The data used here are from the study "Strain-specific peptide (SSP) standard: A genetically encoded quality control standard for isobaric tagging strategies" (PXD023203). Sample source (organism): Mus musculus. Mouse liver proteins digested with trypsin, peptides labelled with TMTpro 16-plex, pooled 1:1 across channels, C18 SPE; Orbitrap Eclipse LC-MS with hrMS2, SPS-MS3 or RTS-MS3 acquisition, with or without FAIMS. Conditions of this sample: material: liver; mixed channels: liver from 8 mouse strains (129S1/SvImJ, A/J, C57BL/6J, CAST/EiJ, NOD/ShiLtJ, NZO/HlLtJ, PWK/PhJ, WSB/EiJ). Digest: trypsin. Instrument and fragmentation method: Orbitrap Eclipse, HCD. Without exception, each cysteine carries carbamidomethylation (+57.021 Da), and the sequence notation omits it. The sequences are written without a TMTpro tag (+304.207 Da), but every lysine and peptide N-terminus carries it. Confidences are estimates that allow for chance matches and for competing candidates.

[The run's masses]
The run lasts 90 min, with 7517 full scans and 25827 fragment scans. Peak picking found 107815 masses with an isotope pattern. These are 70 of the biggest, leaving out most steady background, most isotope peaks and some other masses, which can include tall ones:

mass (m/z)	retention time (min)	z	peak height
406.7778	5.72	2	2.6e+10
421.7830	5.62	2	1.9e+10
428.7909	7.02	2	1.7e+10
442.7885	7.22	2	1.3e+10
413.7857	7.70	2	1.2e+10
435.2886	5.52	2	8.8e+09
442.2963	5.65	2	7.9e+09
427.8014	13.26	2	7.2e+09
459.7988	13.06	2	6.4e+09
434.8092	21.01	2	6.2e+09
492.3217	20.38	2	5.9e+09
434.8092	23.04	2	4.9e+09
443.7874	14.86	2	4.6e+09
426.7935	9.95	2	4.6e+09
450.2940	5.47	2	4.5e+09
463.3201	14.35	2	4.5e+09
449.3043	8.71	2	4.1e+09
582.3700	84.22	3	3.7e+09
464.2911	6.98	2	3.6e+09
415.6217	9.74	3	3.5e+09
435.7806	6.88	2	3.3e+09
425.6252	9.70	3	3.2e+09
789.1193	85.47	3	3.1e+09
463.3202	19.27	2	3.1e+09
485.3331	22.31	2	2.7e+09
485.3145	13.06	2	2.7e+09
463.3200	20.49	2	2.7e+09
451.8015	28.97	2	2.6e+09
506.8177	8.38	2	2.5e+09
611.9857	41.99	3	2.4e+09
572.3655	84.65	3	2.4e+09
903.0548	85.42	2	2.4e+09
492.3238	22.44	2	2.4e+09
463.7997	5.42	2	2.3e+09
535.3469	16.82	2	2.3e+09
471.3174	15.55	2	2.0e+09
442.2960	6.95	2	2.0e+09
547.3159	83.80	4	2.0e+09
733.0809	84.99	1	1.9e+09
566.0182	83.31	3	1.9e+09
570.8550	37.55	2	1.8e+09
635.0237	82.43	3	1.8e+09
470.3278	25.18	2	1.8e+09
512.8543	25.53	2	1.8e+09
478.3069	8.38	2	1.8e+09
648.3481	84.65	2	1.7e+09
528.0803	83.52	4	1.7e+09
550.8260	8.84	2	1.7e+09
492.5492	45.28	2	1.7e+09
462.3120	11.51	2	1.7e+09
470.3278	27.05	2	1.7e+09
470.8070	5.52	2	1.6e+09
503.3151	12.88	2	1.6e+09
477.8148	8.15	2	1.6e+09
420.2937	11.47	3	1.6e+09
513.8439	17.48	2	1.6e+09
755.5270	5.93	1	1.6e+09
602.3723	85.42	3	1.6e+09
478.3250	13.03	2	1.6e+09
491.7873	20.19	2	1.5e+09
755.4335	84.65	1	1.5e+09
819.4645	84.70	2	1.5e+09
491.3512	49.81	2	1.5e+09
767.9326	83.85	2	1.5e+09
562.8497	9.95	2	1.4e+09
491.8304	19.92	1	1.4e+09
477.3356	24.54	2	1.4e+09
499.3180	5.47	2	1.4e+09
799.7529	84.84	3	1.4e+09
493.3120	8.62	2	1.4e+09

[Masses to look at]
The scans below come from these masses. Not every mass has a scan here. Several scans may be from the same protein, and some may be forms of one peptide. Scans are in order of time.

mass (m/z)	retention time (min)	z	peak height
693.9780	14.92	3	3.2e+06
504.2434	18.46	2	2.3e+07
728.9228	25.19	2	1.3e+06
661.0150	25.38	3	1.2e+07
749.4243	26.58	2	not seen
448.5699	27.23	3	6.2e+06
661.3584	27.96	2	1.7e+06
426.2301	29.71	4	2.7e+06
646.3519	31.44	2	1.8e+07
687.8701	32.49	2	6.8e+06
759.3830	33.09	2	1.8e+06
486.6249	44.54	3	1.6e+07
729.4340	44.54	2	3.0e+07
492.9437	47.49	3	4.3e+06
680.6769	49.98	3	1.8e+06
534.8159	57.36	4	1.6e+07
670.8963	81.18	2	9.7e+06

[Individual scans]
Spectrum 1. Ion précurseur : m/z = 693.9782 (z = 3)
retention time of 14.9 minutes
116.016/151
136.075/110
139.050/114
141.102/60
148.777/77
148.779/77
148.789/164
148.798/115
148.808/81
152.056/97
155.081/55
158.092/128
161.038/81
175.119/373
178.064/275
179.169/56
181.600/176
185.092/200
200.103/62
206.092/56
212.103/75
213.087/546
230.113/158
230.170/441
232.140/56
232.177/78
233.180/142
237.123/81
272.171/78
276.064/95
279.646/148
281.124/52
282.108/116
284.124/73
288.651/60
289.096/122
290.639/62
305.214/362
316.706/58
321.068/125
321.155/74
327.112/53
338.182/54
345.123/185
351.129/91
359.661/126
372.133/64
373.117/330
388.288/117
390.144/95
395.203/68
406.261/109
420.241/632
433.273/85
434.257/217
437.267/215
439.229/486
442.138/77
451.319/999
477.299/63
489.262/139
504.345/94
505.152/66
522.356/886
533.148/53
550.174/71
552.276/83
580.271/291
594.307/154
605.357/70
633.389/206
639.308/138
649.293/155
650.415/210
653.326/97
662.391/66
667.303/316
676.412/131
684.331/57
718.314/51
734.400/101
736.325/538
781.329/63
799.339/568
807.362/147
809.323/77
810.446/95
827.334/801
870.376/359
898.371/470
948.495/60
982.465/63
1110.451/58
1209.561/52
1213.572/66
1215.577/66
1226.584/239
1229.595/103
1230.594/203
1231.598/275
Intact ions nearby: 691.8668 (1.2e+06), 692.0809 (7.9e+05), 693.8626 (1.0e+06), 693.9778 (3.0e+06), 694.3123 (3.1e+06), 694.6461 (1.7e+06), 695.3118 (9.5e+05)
Shortlist:
* DCSCAPDCCQAK	firm
Ions assigned: [(284.124, "internal-APD"), (305.214, "whole tag"), (373.117, "internal-PDC"), (420.241, "b1"), (451.319, "y1"), (504.345, "y2-H2O"), (522.356, "y2"), (533.148, "internal-PDCC"), (552.276, "a2"), (580.271, "b2"), (633.389, "y3-NH3"), (639.308, "a3"), (649.293, "b3-H2O"), (650.415, "y3"), (667.303, "b3"), (799.339, "a4"), (809.323, "b4-H2O"), (810.446, "y4"), (827.334, "b4"), (870.376, "a5"), (898.371, "b5"), (1110.451, "b7")]
Likely co-fragmented peptide: TAQEVDTYR, 2+, precursor 693.86. Ions: y1 175.119, y2 338.182, y3 439.229, b2 477.299, b3 605.357, y5 653.326, b4 734.400, b6 948.495

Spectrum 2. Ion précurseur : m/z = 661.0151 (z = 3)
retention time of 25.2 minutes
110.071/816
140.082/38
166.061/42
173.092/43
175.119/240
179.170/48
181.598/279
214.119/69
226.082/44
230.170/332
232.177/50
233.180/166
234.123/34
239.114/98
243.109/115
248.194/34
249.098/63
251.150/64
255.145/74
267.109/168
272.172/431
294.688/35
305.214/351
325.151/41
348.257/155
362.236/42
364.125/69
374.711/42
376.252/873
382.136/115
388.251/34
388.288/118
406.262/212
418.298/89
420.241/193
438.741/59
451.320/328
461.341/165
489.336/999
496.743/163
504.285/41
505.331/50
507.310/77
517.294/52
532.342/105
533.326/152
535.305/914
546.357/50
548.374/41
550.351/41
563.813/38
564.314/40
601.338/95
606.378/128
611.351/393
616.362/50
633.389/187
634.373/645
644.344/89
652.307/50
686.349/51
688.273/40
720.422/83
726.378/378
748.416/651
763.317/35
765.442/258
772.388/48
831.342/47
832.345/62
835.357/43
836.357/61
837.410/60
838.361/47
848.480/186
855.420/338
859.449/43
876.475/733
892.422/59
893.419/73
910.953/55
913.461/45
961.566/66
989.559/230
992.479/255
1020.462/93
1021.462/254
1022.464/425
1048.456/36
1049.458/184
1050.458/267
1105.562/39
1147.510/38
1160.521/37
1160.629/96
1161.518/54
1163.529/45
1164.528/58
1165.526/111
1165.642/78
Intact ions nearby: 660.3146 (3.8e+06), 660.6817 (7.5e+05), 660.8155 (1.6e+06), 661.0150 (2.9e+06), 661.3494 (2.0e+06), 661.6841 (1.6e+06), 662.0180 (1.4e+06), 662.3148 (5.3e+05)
Shortlist:
* TEVNQIHEDCK	firm
Ions assigned: [(110.071, "imm. H"), (214.119, "internal-VN"), (239.114, "internal-HE-CO"), (243.109, "internal-NQ"), (249.098, "internal-HE-H2O"), (251.150, "internal-IH"), (267.109, "internal-HE"), (305.214, "whole tag"), (364.125, "internal-HED-H2O"), (382.136, "internal-HED"), (406.262, "b1"), (451.320, "y1"), (496.743, "y5 2+"), (507.310, "a2"), (517.294, "b2-H2O"), (535.305, "b2"), (563.813, "b7 2+"), (564.314, "b7 2+ isotope"), (606.378, "a3"), (611.351, "y2"), (616.362, "b3-H2O"), (634.373, "b3"), (720.422, "a4"), (726.378, "y3"), (748.416, "b4"), (837.410, "y4-H2O"), (848.480, "a5"), (855.420, "y4"), (859.449, "b5-NH3"), (876.475, "b5"), (961.566, "a6"), (989.559, "b6"), (992.479, "y5"), (1105.562, "y6")]

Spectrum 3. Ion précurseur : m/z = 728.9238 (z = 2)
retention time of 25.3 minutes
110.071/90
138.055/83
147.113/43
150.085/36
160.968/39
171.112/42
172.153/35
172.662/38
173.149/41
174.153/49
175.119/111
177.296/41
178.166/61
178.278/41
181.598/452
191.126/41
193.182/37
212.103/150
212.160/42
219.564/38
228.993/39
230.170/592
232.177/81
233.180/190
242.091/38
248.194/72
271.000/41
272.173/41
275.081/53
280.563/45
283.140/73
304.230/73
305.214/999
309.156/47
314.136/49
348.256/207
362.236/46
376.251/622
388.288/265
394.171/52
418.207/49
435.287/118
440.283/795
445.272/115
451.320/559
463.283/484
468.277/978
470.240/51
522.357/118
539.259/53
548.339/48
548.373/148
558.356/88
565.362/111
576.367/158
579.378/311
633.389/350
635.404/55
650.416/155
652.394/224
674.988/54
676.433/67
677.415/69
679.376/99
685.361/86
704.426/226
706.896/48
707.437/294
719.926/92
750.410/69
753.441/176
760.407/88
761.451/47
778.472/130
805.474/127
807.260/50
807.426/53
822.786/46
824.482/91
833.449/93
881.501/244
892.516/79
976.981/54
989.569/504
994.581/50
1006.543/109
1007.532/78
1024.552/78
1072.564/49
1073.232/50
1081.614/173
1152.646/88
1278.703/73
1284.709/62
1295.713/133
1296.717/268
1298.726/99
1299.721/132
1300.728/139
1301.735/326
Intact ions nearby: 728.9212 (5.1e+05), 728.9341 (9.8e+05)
Shortlist:
* YPNAGAGAK	firm
Ions assigned: [(283.140, "internal-PNA"), (305.214, "whole tag"), (440.283, "a1"), (451.320, "y1"), (468.277, "b1"), (522.357, "y2"), (579.378, "y3"), (633.389, "y4-NH3"), (650.416, "y4"), (679.376, "b3"), (707.437, "y5"), (750.410, "b4"), (761.451, "y6-NH3"), (778.472, "y6"), (807.426, "b5"), (892.516, "y7"), (989.569, "y8")]

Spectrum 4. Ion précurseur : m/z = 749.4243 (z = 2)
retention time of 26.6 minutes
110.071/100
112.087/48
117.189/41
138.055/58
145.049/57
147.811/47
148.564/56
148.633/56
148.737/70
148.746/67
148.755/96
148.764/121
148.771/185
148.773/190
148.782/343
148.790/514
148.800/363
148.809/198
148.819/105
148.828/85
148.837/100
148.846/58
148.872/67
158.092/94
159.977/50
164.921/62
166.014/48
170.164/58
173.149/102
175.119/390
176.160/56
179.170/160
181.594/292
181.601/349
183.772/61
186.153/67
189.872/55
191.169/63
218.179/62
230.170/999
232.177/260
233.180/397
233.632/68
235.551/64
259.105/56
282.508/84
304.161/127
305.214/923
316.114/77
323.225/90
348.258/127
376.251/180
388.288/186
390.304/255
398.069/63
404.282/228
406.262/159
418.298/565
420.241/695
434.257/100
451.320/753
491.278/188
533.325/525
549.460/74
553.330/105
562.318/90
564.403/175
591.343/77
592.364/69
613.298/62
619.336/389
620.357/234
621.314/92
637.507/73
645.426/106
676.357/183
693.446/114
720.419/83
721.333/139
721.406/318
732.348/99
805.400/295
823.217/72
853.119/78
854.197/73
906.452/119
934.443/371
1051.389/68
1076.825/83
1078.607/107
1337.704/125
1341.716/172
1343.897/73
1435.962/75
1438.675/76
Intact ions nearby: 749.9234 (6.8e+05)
Shortlist:
* DAQGEELK	firm
Ions assigned: [(305.214, "whole tag"), (316.114, "internal-GEE"), (420.241, "b1"), (451.320, "y1"), (491.278, "b2"), (564.403, "y2"), (591.343, "a3"), (619.336, "b3"), (676.357, "b4"), (693.446, "y3"), (805.400, "b5"), (906.452, "a6"), (934.443, "b6"), (1078.607, "y7")]

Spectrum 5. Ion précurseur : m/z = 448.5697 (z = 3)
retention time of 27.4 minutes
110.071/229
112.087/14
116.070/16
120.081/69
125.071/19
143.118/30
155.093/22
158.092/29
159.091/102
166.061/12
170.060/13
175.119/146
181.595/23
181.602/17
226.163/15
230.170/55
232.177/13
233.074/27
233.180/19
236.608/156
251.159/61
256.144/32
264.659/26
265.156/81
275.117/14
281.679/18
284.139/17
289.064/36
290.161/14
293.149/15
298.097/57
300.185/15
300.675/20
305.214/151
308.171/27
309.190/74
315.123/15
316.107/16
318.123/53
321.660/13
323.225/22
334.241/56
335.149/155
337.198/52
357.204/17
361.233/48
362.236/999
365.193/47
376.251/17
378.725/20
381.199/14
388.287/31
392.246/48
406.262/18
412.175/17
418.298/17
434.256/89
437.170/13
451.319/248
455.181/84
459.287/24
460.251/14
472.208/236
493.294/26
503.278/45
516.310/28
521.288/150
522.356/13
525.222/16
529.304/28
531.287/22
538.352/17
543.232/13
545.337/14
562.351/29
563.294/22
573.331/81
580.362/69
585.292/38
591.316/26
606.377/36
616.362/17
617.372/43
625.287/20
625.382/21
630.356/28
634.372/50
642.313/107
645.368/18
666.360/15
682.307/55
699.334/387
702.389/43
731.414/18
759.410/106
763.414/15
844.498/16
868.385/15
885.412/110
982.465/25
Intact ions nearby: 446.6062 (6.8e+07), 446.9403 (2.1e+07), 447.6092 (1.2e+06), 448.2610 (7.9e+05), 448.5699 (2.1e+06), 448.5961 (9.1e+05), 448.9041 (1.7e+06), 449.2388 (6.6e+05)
Shortlist:
* GPWGGIHCR	firm
Ions assigned: [(110.071, "imm. H"), (112.087, "imm. R-NH3"), (158.092, "y1-NH3"), (159.091, "imm. W"), (175.119, "y1"), (236.608, "y3 2+"), (256.144, "internal-PW-CO"), (284.139, "internal-PW"), (293.149, "y4 2+"), (298.097, "internal-HC"), (305.214, "whole tag"), (308.171, "internal-GIH"), (318.123, "y2-NH3"), (321.660, "y5 2+"), (334.241, "a1"), (335.149, "y2"), (362.236, "b1"), (365.193, "internal-GGIH"), (455.181, "y3-NH3"), (459.287, "b2"), (472.208, "y3"), (585.292, "y4"), (617.372, "a3"), (625.287, "y5-NH3"), (642.313, "y5"), (645.368, "b3"), (682.307, "y6-NH3"), (699.334, "y6"), (702.389, "b4"), (731.414, "a5"), (759.410, "b5"), (868.385, "y7-NH3"), (885.412, "y7"), (982.465, "y8")]

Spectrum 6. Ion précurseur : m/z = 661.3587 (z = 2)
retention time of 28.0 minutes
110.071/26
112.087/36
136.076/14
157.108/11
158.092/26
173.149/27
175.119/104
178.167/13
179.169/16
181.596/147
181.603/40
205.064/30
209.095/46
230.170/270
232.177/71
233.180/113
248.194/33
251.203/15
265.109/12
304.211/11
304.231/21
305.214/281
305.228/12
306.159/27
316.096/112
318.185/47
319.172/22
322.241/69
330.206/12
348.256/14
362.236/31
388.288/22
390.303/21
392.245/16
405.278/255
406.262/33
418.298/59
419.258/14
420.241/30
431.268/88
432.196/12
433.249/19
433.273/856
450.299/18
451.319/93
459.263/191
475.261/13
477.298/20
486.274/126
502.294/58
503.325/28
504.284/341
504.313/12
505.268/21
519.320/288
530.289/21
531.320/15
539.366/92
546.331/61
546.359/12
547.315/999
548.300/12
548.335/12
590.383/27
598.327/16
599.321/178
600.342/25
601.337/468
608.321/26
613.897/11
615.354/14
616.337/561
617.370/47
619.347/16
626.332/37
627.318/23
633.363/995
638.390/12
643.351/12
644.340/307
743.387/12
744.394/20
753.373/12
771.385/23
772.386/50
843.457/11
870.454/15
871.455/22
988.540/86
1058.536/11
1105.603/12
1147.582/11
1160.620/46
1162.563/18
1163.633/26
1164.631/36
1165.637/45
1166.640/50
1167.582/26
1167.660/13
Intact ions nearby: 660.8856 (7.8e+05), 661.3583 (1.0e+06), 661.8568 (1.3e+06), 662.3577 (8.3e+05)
Shortlist: unidentified

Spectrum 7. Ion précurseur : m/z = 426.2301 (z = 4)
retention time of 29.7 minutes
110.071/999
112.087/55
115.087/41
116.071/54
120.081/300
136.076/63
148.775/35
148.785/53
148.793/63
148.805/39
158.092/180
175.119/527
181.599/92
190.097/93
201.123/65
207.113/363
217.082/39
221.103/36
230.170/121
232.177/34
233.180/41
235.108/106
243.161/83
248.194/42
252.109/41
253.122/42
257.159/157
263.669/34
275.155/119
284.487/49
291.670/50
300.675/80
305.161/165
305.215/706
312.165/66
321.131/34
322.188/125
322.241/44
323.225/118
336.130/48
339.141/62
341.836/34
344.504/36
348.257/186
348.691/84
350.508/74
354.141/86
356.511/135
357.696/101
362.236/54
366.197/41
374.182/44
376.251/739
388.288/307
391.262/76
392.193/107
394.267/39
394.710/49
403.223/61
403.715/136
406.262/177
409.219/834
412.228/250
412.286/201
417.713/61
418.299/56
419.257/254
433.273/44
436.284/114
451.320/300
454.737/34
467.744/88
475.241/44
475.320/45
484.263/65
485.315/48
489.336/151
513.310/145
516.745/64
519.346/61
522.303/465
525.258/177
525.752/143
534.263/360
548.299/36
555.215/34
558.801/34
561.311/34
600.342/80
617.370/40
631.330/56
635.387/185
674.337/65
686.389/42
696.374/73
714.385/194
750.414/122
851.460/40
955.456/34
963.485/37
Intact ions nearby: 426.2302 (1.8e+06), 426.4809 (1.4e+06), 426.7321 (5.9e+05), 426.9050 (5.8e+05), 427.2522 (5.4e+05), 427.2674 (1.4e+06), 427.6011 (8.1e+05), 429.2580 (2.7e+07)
Shortlist:
* AHSNHTDIISFR	firm
Ions assigned: [(110.071, "imm. H"), (112.087, "imm. R-NH3"), (120.081, "imm. F"), (158.092, "y1-NH3"), (175.119, "y1"), (201.123, "internal-IS"), (207.113, "internal-SF-CO"), (217.082, "internal-TD"), (235.108, "internal-SF"), (252.109, "internal-NH"), (257.159, "b2 2+"), (284.487, "b5 3+"), (291.670, "b3-H2O 2+"), (300.675, "b3 2+"), (305.161, "y2-NH3"), (305.215, "whole tag"), (321.131, "internal-HSN-H2O"), (322.188, "y2"), (336.130, "internal-HTD-H2O"), (339.141, "internal-HSN"), (348.257, "a1"), (348.691, "b4-H2O 2+"), (354.141, "internal-HTD"), (356.511, "b7 3+"), (357.696, "b4 2+"), (376.251, "b1"), (392.193, "y3-NH3"), (409.219, "y3"), (417.713, "b5-NH3 2+"), (467.744, "b6-H2O 2+"), (485.315, "a2"), (513.310, "b2"), (522.303, "y4"), (525.258, "b7-H2O 2+"), (525.752, "b7-NH3 2+"), (534.263, "b7 2+"), (600.342, "b3"), (617.370, "y5-H2O"), (635.387, "y5"), (686.389, "a4"), (696.374, "b4-H2O"), (714.385, "b4"), (750.414, "y6")]

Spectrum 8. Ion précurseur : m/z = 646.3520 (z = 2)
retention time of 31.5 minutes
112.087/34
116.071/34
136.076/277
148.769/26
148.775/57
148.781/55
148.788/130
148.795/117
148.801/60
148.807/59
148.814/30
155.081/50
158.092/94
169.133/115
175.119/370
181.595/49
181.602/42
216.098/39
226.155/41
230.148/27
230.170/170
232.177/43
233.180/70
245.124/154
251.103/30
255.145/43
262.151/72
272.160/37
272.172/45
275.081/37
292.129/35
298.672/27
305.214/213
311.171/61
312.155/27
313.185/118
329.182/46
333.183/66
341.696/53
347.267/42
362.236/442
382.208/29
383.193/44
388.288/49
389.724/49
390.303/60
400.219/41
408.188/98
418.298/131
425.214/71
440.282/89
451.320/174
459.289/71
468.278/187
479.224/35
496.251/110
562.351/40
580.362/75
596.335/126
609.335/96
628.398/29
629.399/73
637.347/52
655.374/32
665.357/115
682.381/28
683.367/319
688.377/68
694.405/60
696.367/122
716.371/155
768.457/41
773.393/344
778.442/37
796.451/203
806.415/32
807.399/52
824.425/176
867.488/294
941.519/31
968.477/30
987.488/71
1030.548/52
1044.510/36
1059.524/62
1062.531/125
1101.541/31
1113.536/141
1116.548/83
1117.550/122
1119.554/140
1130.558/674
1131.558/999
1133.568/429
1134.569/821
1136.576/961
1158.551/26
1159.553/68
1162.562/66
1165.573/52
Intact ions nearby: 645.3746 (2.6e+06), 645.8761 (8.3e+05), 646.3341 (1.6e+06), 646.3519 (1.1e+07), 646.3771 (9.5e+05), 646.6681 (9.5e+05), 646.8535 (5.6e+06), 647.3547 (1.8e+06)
Shortlist:
* YQSLAYSR	firm
Ions assigned: [(112.087, "imm. R-NH3"), (136.076, "imm. Y"), (158.092, "y1-NH3"), (175.119, "y1"), (245.124, "y2-NH3"), (262.151, "y2"), (272.160, "internal-SLA"), (305.214, "whole tag"), (311.171, "internal-QSL-H2O"), (329.182, "internal-QSL"), (400.219, "internal-QSLA"), (408.188, "y3-NH3"), (425.214, "y3"), (440.282, "a1"), (468.278, "b1"), (479.224, "y4-NH3"), (496.251, "y4"), (596.335, "b2"), (609.335, "y5"), (637.347, "precursor-H2O 2+"), (655.374, "a3"), (665.357, "b3-H2O"), (683.367, "b3"), (696.367, "y6"), (768.457, "a4"), (778.442, "b4-H2O"), (796.451, "b4"), (806.415, "y7-H2O"), (807.399, "y7-NH3"), (824.425, "y7"), (867.488, "b5"), (1030.548, "b6")]

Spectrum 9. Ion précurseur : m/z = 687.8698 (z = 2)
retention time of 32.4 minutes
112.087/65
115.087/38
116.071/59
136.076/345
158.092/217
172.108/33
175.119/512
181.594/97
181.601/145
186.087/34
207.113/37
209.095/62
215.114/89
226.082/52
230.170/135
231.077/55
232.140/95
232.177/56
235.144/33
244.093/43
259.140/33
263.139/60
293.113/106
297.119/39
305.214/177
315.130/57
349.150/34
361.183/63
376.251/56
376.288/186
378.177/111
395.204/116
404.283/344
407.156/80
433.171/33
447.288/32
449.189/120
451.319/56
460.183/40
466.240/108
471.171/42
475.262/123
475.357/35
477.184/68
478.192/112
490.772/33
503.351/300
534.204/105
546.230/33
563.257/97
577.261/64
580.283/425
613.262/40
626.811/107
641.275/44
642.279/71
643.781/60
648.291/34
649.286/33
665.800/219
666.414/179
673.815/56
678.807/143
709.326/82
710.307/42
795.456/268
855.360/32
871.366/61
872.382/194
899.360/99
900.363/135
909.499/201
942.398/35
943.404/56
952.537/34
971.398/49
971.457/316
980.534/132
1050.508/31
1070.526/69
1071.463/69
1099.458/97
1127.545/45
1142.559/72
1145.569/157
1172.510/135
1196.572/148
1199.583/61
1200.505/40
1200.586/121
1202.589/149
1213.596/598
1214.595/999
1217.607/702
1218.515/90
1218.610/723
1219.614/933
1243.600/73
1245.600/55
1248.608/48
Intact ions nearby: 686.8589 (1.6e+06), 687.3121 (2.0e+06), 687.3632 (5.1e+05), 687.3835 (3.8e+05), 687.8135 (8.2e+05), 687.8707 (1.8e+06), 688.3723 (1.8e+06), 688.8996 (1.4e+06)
Shortlist:
* VVYENAYGR	firm
Ions assigned: [(112.087, "imm. R-NH3"), (136.076, "imm. Y"), (158.092, "y1-NH3"), (175.119, "y1"), (215.114, "y2-NH3"), (232.140, "y2"), (297.119, "internal-ENA-H2O"), (305.214, "whole tag"), (315.130, "internal-ENA"), (349.150, "internal-NAY"), (376.288, "a1"), (378.177, "y3-NH3"), (395.204, "y3"), (404.283, "b1"), (407.156, "internal-YEN"), (466.240, "y4"), (475.357, "a2"), (478.192, "internal-YENA"), (503.351, "b2"), (563.257, "y5-NH3"), (580.283, "y5"), (666.414, "b3"), (709.326, "y6"), (795.456, "b4"), (855.360, "y7-NH3"), (872.382, "y7"), (909.499, "b5"), (952.537, "a6"), (971.457, "y8"), (980.534, "b6")]

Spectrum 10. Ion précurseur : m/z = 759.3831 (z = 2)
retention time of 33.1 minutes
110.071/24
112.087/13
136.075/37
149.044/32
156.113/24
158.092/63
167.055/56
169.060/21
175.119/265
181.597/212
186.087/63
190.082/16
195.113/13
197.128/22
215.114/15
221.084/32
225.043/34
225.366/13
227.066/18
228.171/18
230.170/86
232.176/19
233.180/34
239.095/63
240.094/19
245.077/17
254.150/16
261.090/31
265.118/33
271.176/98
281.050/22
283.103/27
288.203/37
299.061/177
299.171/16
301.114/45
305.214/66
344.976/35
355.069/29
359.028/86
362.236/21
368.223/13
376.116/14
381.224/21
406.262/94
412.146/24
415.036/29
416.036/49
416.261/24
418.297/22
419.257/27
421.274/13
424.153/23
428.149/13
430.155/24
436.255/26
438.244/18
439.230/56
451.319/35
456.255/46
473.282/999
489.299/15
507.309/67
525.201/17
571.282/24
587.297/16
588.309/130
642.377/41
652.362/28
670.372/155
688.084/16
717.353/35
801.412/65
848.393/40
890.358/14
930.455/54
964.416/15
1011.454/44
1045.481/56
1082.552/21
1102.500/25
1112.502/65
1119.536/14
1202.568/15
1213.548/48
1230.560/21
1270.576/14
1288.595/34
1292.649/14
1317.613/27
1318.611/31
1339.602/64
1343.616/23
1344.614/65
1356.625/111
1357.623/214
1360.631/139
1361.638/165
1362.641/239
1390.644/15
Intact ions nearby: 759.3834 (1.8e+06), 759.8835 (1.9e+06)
Shortlist:
* TTYMEDGQIR	firm
Ions assigned: [(112.087, "imm. R-NH3"), (136.075, "imm. Y"), (158.092, "y1-NH3"), (175.119, "y1"), (186.087, "internal-GQ"), (227.066, "internal-ED-H2O"), (245.077, "internal-ED"), (261.090, "internal-ME"), (265.118, "internal-TY"), (271.176, "y2-NH3"), (288.203, "y2"), (299.171, "internal-GQI"), (301.114, "internal-DGQ"), (305.214, "whole tag"), (376.116, "internal-MED"), (406.262, "b1"), (416.261, "y3"), (424.153, "internal-YME"), (430.155, "internal-EDGQ"), (456.255, "y4-NH3"), (473.282, "y4"), (489.299, "b2-H2O"), (507.309, "b2"), (525.201, "internal-TYME"), (571.282, "y5-NH3"), (588.309, "y5"), (642.377, "a3"), (652.362, "b3-H2O"), (670.372, "b3"), (717.353, "y6"), (801.412, "b4"), (848.393, "y7"), (930.455, "b5"), (1011.454, "y8"), (1045.481, "b6"), (1102.500, "b7"), (1112.502, "y9"), (1202.568, "a8"), (1230.560, "b8")]

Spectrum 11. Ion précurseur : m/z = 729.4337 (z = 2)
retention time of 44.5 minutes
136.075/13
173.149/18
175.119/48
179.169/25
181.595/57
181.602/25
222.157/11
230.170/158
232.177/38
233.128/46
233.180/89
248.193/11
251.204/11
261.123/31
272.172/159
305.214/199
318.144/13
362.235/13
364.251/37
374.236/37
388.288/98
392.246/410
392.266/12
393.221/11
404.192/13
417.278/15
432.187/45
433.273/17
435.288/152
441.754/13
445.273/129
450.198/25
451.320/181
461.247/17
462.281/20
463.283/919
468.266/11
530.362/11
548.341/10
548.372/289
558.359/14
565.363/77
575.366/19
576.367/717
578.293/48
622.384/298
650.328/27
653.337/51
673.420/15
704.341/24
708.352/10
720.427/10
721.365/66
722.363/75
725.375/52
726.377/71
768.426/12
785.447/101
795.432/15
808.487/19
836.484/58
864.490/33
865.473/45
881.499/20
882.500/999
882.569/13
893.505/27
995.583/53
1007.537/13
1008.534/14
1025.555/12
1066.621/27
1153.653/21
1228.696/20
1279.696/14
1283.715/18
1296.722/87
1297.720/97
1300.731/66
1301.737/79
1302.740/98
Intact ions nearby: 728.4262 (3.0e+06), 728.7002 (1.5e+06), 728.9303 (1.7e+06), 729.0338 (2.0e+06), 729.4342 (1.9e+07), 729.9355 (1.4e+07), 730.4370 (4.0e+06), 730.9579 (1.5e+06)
Shortlist:
* SAIPYGNK	firm
Ions assigned: [(136.075, "imm. Y"), (233.128, "internal-PY-CO"), (261.123, "internal-PY"), (305.214, "whole tag"), (318.144, "internal-PYG"), (364.251, "a1"), (392.246, "b1"), (432.187, "internal-PYGN"), (435.288, "a2"), (441.754, "y5 2+"), (445.273, "b2-H2O"), (451.320, "y1"), (463.283, "b2"), (548.341, "y2-NH3"), (548.372, "a3"), (558.359, "b3-H2O"), (565.363, "y2"), (576.367, "b3"), (622.384, "y3"), (673.420, "b4"), (720.427, "precursor-H2O 2+"), (768.426, "y4-NH3"), (785.447, "y4"), (808.487, "a5"), (836.484, "b5"), (865.473, "y5-NH3"), (882.500, "y5"), (893.505, "b6"), (995.583, "y6"), (1066.621, "y7")]

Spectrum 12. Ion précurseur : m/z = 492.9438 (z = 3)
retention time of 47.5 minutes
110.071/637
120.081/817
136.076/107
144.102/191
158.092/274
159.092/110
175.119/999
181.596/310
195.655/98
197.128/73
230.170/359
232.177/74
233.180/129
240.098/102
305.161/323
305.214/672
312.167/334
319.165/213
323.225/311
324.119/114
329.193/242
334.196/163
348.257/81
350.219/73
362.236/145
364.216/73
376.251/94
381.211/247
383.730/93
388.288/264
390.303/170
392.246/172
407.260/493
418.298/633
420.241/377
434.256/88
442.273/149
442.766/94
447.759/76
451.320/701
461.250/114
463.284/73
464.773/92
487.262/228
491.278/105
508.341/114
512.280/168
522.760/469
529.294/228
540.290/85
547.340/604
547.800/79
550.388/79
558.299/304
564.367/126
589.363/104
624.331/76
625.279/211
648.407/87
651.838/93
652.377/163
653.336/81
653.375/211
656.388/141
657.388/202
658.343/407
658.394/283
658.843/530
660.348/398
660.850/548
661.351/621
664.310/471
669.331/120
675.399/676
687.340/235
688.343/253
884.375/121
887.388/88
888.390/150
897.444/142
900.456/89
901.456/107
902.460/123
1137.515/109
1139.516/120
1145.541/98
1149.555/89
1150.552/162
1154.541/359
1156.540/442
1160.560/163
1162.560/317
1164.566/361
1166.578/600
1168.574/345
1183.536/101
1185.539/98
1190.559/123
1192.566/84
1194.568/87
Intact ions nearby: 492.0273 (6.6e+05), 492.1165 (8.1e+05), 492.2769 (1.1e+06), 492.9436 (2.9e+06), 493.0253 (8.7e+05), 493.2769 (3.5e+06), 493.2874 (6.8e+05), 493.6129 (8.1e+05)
Shortlist:
* IEQIEAGTPGR selected as M+2	good
Ions assigned: [(158.092, "y1-NH3"), (175.119, "y1"), (305.214, "whole tag"), (312.167, "y3-NH3"), (329.193, "y3"), (390.303, "a1"), (418.298, "b1"), (487.262, "y5"), (540.290, "y6-H2O"), (547.340, "b2"), (558.299, "y6"), (657.388, "b3-H2O"), (658.394, "b3-H2O isotope"), (669.331, "y7-H2O"), (675.399, "b3"), (687.340, "y7"), (688.343, "y7 isotope")]

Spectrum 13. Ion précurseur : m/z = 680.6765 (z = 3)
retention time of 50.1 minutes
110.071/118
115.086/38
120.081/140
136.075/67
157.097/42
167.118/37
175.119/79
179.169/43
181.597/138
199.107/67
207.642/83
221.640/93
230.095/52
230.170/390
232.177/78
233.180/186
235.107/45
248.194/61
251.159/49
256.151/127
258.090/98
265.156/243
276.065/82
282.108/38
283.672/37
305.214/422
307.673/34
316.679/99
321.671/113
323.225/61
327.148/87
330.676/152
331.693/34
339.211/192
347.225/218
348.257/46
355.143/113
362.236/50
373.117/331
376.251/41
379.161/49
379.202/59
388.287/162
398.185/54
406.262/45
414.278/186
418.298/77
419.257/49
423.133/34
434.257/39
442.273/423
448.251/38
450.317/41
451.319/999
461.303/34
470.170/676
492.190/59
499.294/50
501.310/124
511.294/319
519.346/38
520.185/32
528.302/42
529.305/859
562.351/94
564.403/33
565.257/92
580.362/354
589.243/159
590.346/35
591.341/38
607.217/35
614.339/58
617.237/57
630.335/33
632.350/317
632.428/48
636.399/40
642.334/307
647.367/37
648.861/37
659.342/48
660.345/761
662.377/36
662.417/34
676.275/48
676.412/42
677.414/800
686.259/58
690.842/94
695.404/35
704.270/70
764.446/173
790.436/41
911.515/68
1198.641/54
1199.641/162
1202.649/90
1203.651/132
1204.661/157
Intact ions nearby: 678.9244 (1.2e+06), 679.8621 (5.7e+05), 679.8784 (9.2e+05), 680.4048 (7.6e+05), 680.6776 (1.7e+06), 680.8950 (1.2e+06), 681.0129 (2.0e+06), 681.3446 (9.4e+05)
Shortlist:
* HSMPPCDFSPEK	firm
Ions assigned: [(110.071, "imm. H"), (120.081, "imm. F"), (221.640, "b1 2+"), (230.095, "internal-PC-CO"), (235.107, "internal-FS"), (256.151, "b2-H2O 2+"), (258.090, "internal-PC"), (265.156, "b2 2+"), (276.065, "internal-CD"), (305.214, "whole tag"), (321.671, "b3-H2O 2+"), (330.676, "b3 2+"), (339.211, "y3 2+"), (355.143, "internal-PPC"), (373.117, "internal-PCD"), (379.202, "b4 2+"), (414.278, "a1"), (423.133, "internal-CDF"), (442.273, "b1"), (451.319, "y1"), (470.170, "internal-PPCD"), (501.310, "a2"), (511.294, "b2-H2O"), (520.185, "internal-PCDF"), (529.305, "b2"), (562.351, "y2-H2O"), (565.257, "b7 2+"), (580.362, "y2"), (607.217, "internal-PCDFS"), (617.237, "internal-PPCDF"), (632.350, "a3"), (642.334, "b3-H2O"), (660.345, "b3"), (677.414, "y3"), (690.842, "y9 2+"), (704.270, "internal-PPCDFS"), (764.446, "y4"), (911.515, "y5")]

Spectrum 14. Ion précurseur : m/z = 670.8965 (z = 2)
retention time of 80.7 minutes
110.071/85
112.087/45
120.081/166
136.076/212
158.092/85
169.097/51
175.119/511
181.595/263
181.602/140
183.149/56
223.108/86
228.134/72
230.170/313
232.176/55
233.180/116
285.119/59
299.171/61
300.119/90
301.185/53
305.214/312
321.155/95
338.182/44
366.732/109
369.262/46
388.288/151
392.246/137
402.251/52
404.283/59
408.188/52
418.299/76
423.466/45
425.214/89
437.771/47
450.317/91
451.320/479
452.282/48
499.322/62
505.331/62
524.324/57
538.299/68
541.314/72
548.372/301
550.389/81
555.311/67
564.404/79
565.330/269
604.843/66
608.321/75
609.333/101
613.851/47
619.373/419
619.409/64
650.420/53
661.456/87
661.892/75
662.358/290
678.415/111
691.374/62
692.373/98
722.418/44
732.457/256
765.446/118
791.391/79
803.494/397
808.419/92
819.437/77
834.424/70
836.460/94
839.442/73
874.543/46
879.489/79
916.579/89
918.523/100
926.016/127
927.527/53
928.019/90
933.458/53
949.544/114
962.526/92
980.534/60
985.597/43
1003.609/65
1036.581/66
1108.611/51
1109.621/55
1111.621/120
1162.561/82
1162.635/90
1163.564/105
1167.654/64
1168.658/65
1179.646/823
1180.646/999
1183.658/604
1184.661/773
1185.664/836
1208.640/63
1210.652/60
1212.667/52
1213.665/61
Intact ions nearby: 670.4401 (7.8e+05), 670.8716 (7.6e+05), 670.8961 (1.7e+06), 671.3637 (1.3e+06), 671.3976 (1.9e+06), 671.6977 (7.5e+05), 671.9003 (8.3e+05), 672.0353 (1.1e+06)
Shortlist:
* SINLALSYR	firm
Ions assigned: [(112.087, "imm. R-NH3"), (136.076, "imm. Y"), (158.092, "y1-NH3"), (175.119, "y1"), (299.171, "internal-NLA"), (305.214, "whole tag"), (321.155, "y2-NH3"), (338.182, "y2"), (392.246, "b1"), (408.188, "y3-NH3"), (425.214, "y3"), (505.331, "b2"), (538.299, "y4"), (609.333, "y5"), (619.373, "b3"), (661.892, "precursor-H2O 2+"), (722.418, "y6"), (732.457, "b4"), (803.494, "b5"), (819.437, "y7-NH3"), (836.460, "y7"), (916.579, "b6"), (949.544, "y8"), (985.597, "b7-H2O"), (1003.609, "b7")]

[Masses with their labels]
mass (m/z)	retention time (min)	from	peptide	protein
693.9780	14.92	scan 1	DCSCAPDCCQAK	Agxt2
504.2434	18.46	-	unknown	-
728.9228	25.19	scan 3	YPNAGAGAK	Enpep
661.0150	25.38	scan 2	TEVNQIHEDCK	Agxt2
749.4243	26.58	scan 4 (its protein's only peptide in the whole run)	DAQGEELK	Erc1 (rests on one peptide)
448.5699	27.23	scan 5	GPWGGIHCR	Agxt2
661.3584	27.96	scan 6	unknown	-
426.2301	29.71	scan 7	AHSNHTDIISFR	Agxt2
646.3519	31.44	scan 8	YQSLAYSR	Agxt2
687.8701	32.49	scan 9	VVYENAYGR	Txnrd1
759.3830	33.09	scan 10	TTYMEDGQIR	Enpep
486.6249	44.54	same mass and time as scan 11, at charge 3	SAIPYGNK	Kmo
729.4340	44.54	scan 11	SAIPYGNK	Kmo
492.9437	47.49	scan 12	IEQIEAGTPGR selected as M+2	Txnrd1
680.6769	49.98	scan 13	HSMPPCDFSPEK	Agxt2
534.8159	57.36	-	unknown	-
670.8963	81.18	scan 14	SINLALSYR	Kmo

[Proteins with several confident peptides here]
- Scans 1, 2, 5, 7, 8 and 13: 6 peptides of Alanine--glyoxylate aminotransferase 2, mitochondrial (Agxt2, Q3UEG6). These scans cover residues 45-64, 182-193, 233-241, 250-261 and 454-464 of its 513 residues.
- Scans 3 and 10: 2 peptides of Glutamyl aminopeptidase (Enpep, P16406). These scans cover residues 198-207 and 906-914 of its 945 residues.
- Scans 9 and 12: 2 peptides of Thioredoxin reductase 1, cytoplasmic (Txnrd1, Q9JMH6). These scans cover residues 239-247 and 370-380 of its 613 residues.
- Scans 11 and 14: 2 peptides of Kynurenine 3-monooxygenase (Kmo, Q91WN4). These scans cover residues 53-61 and 95-102 of its 479 residues.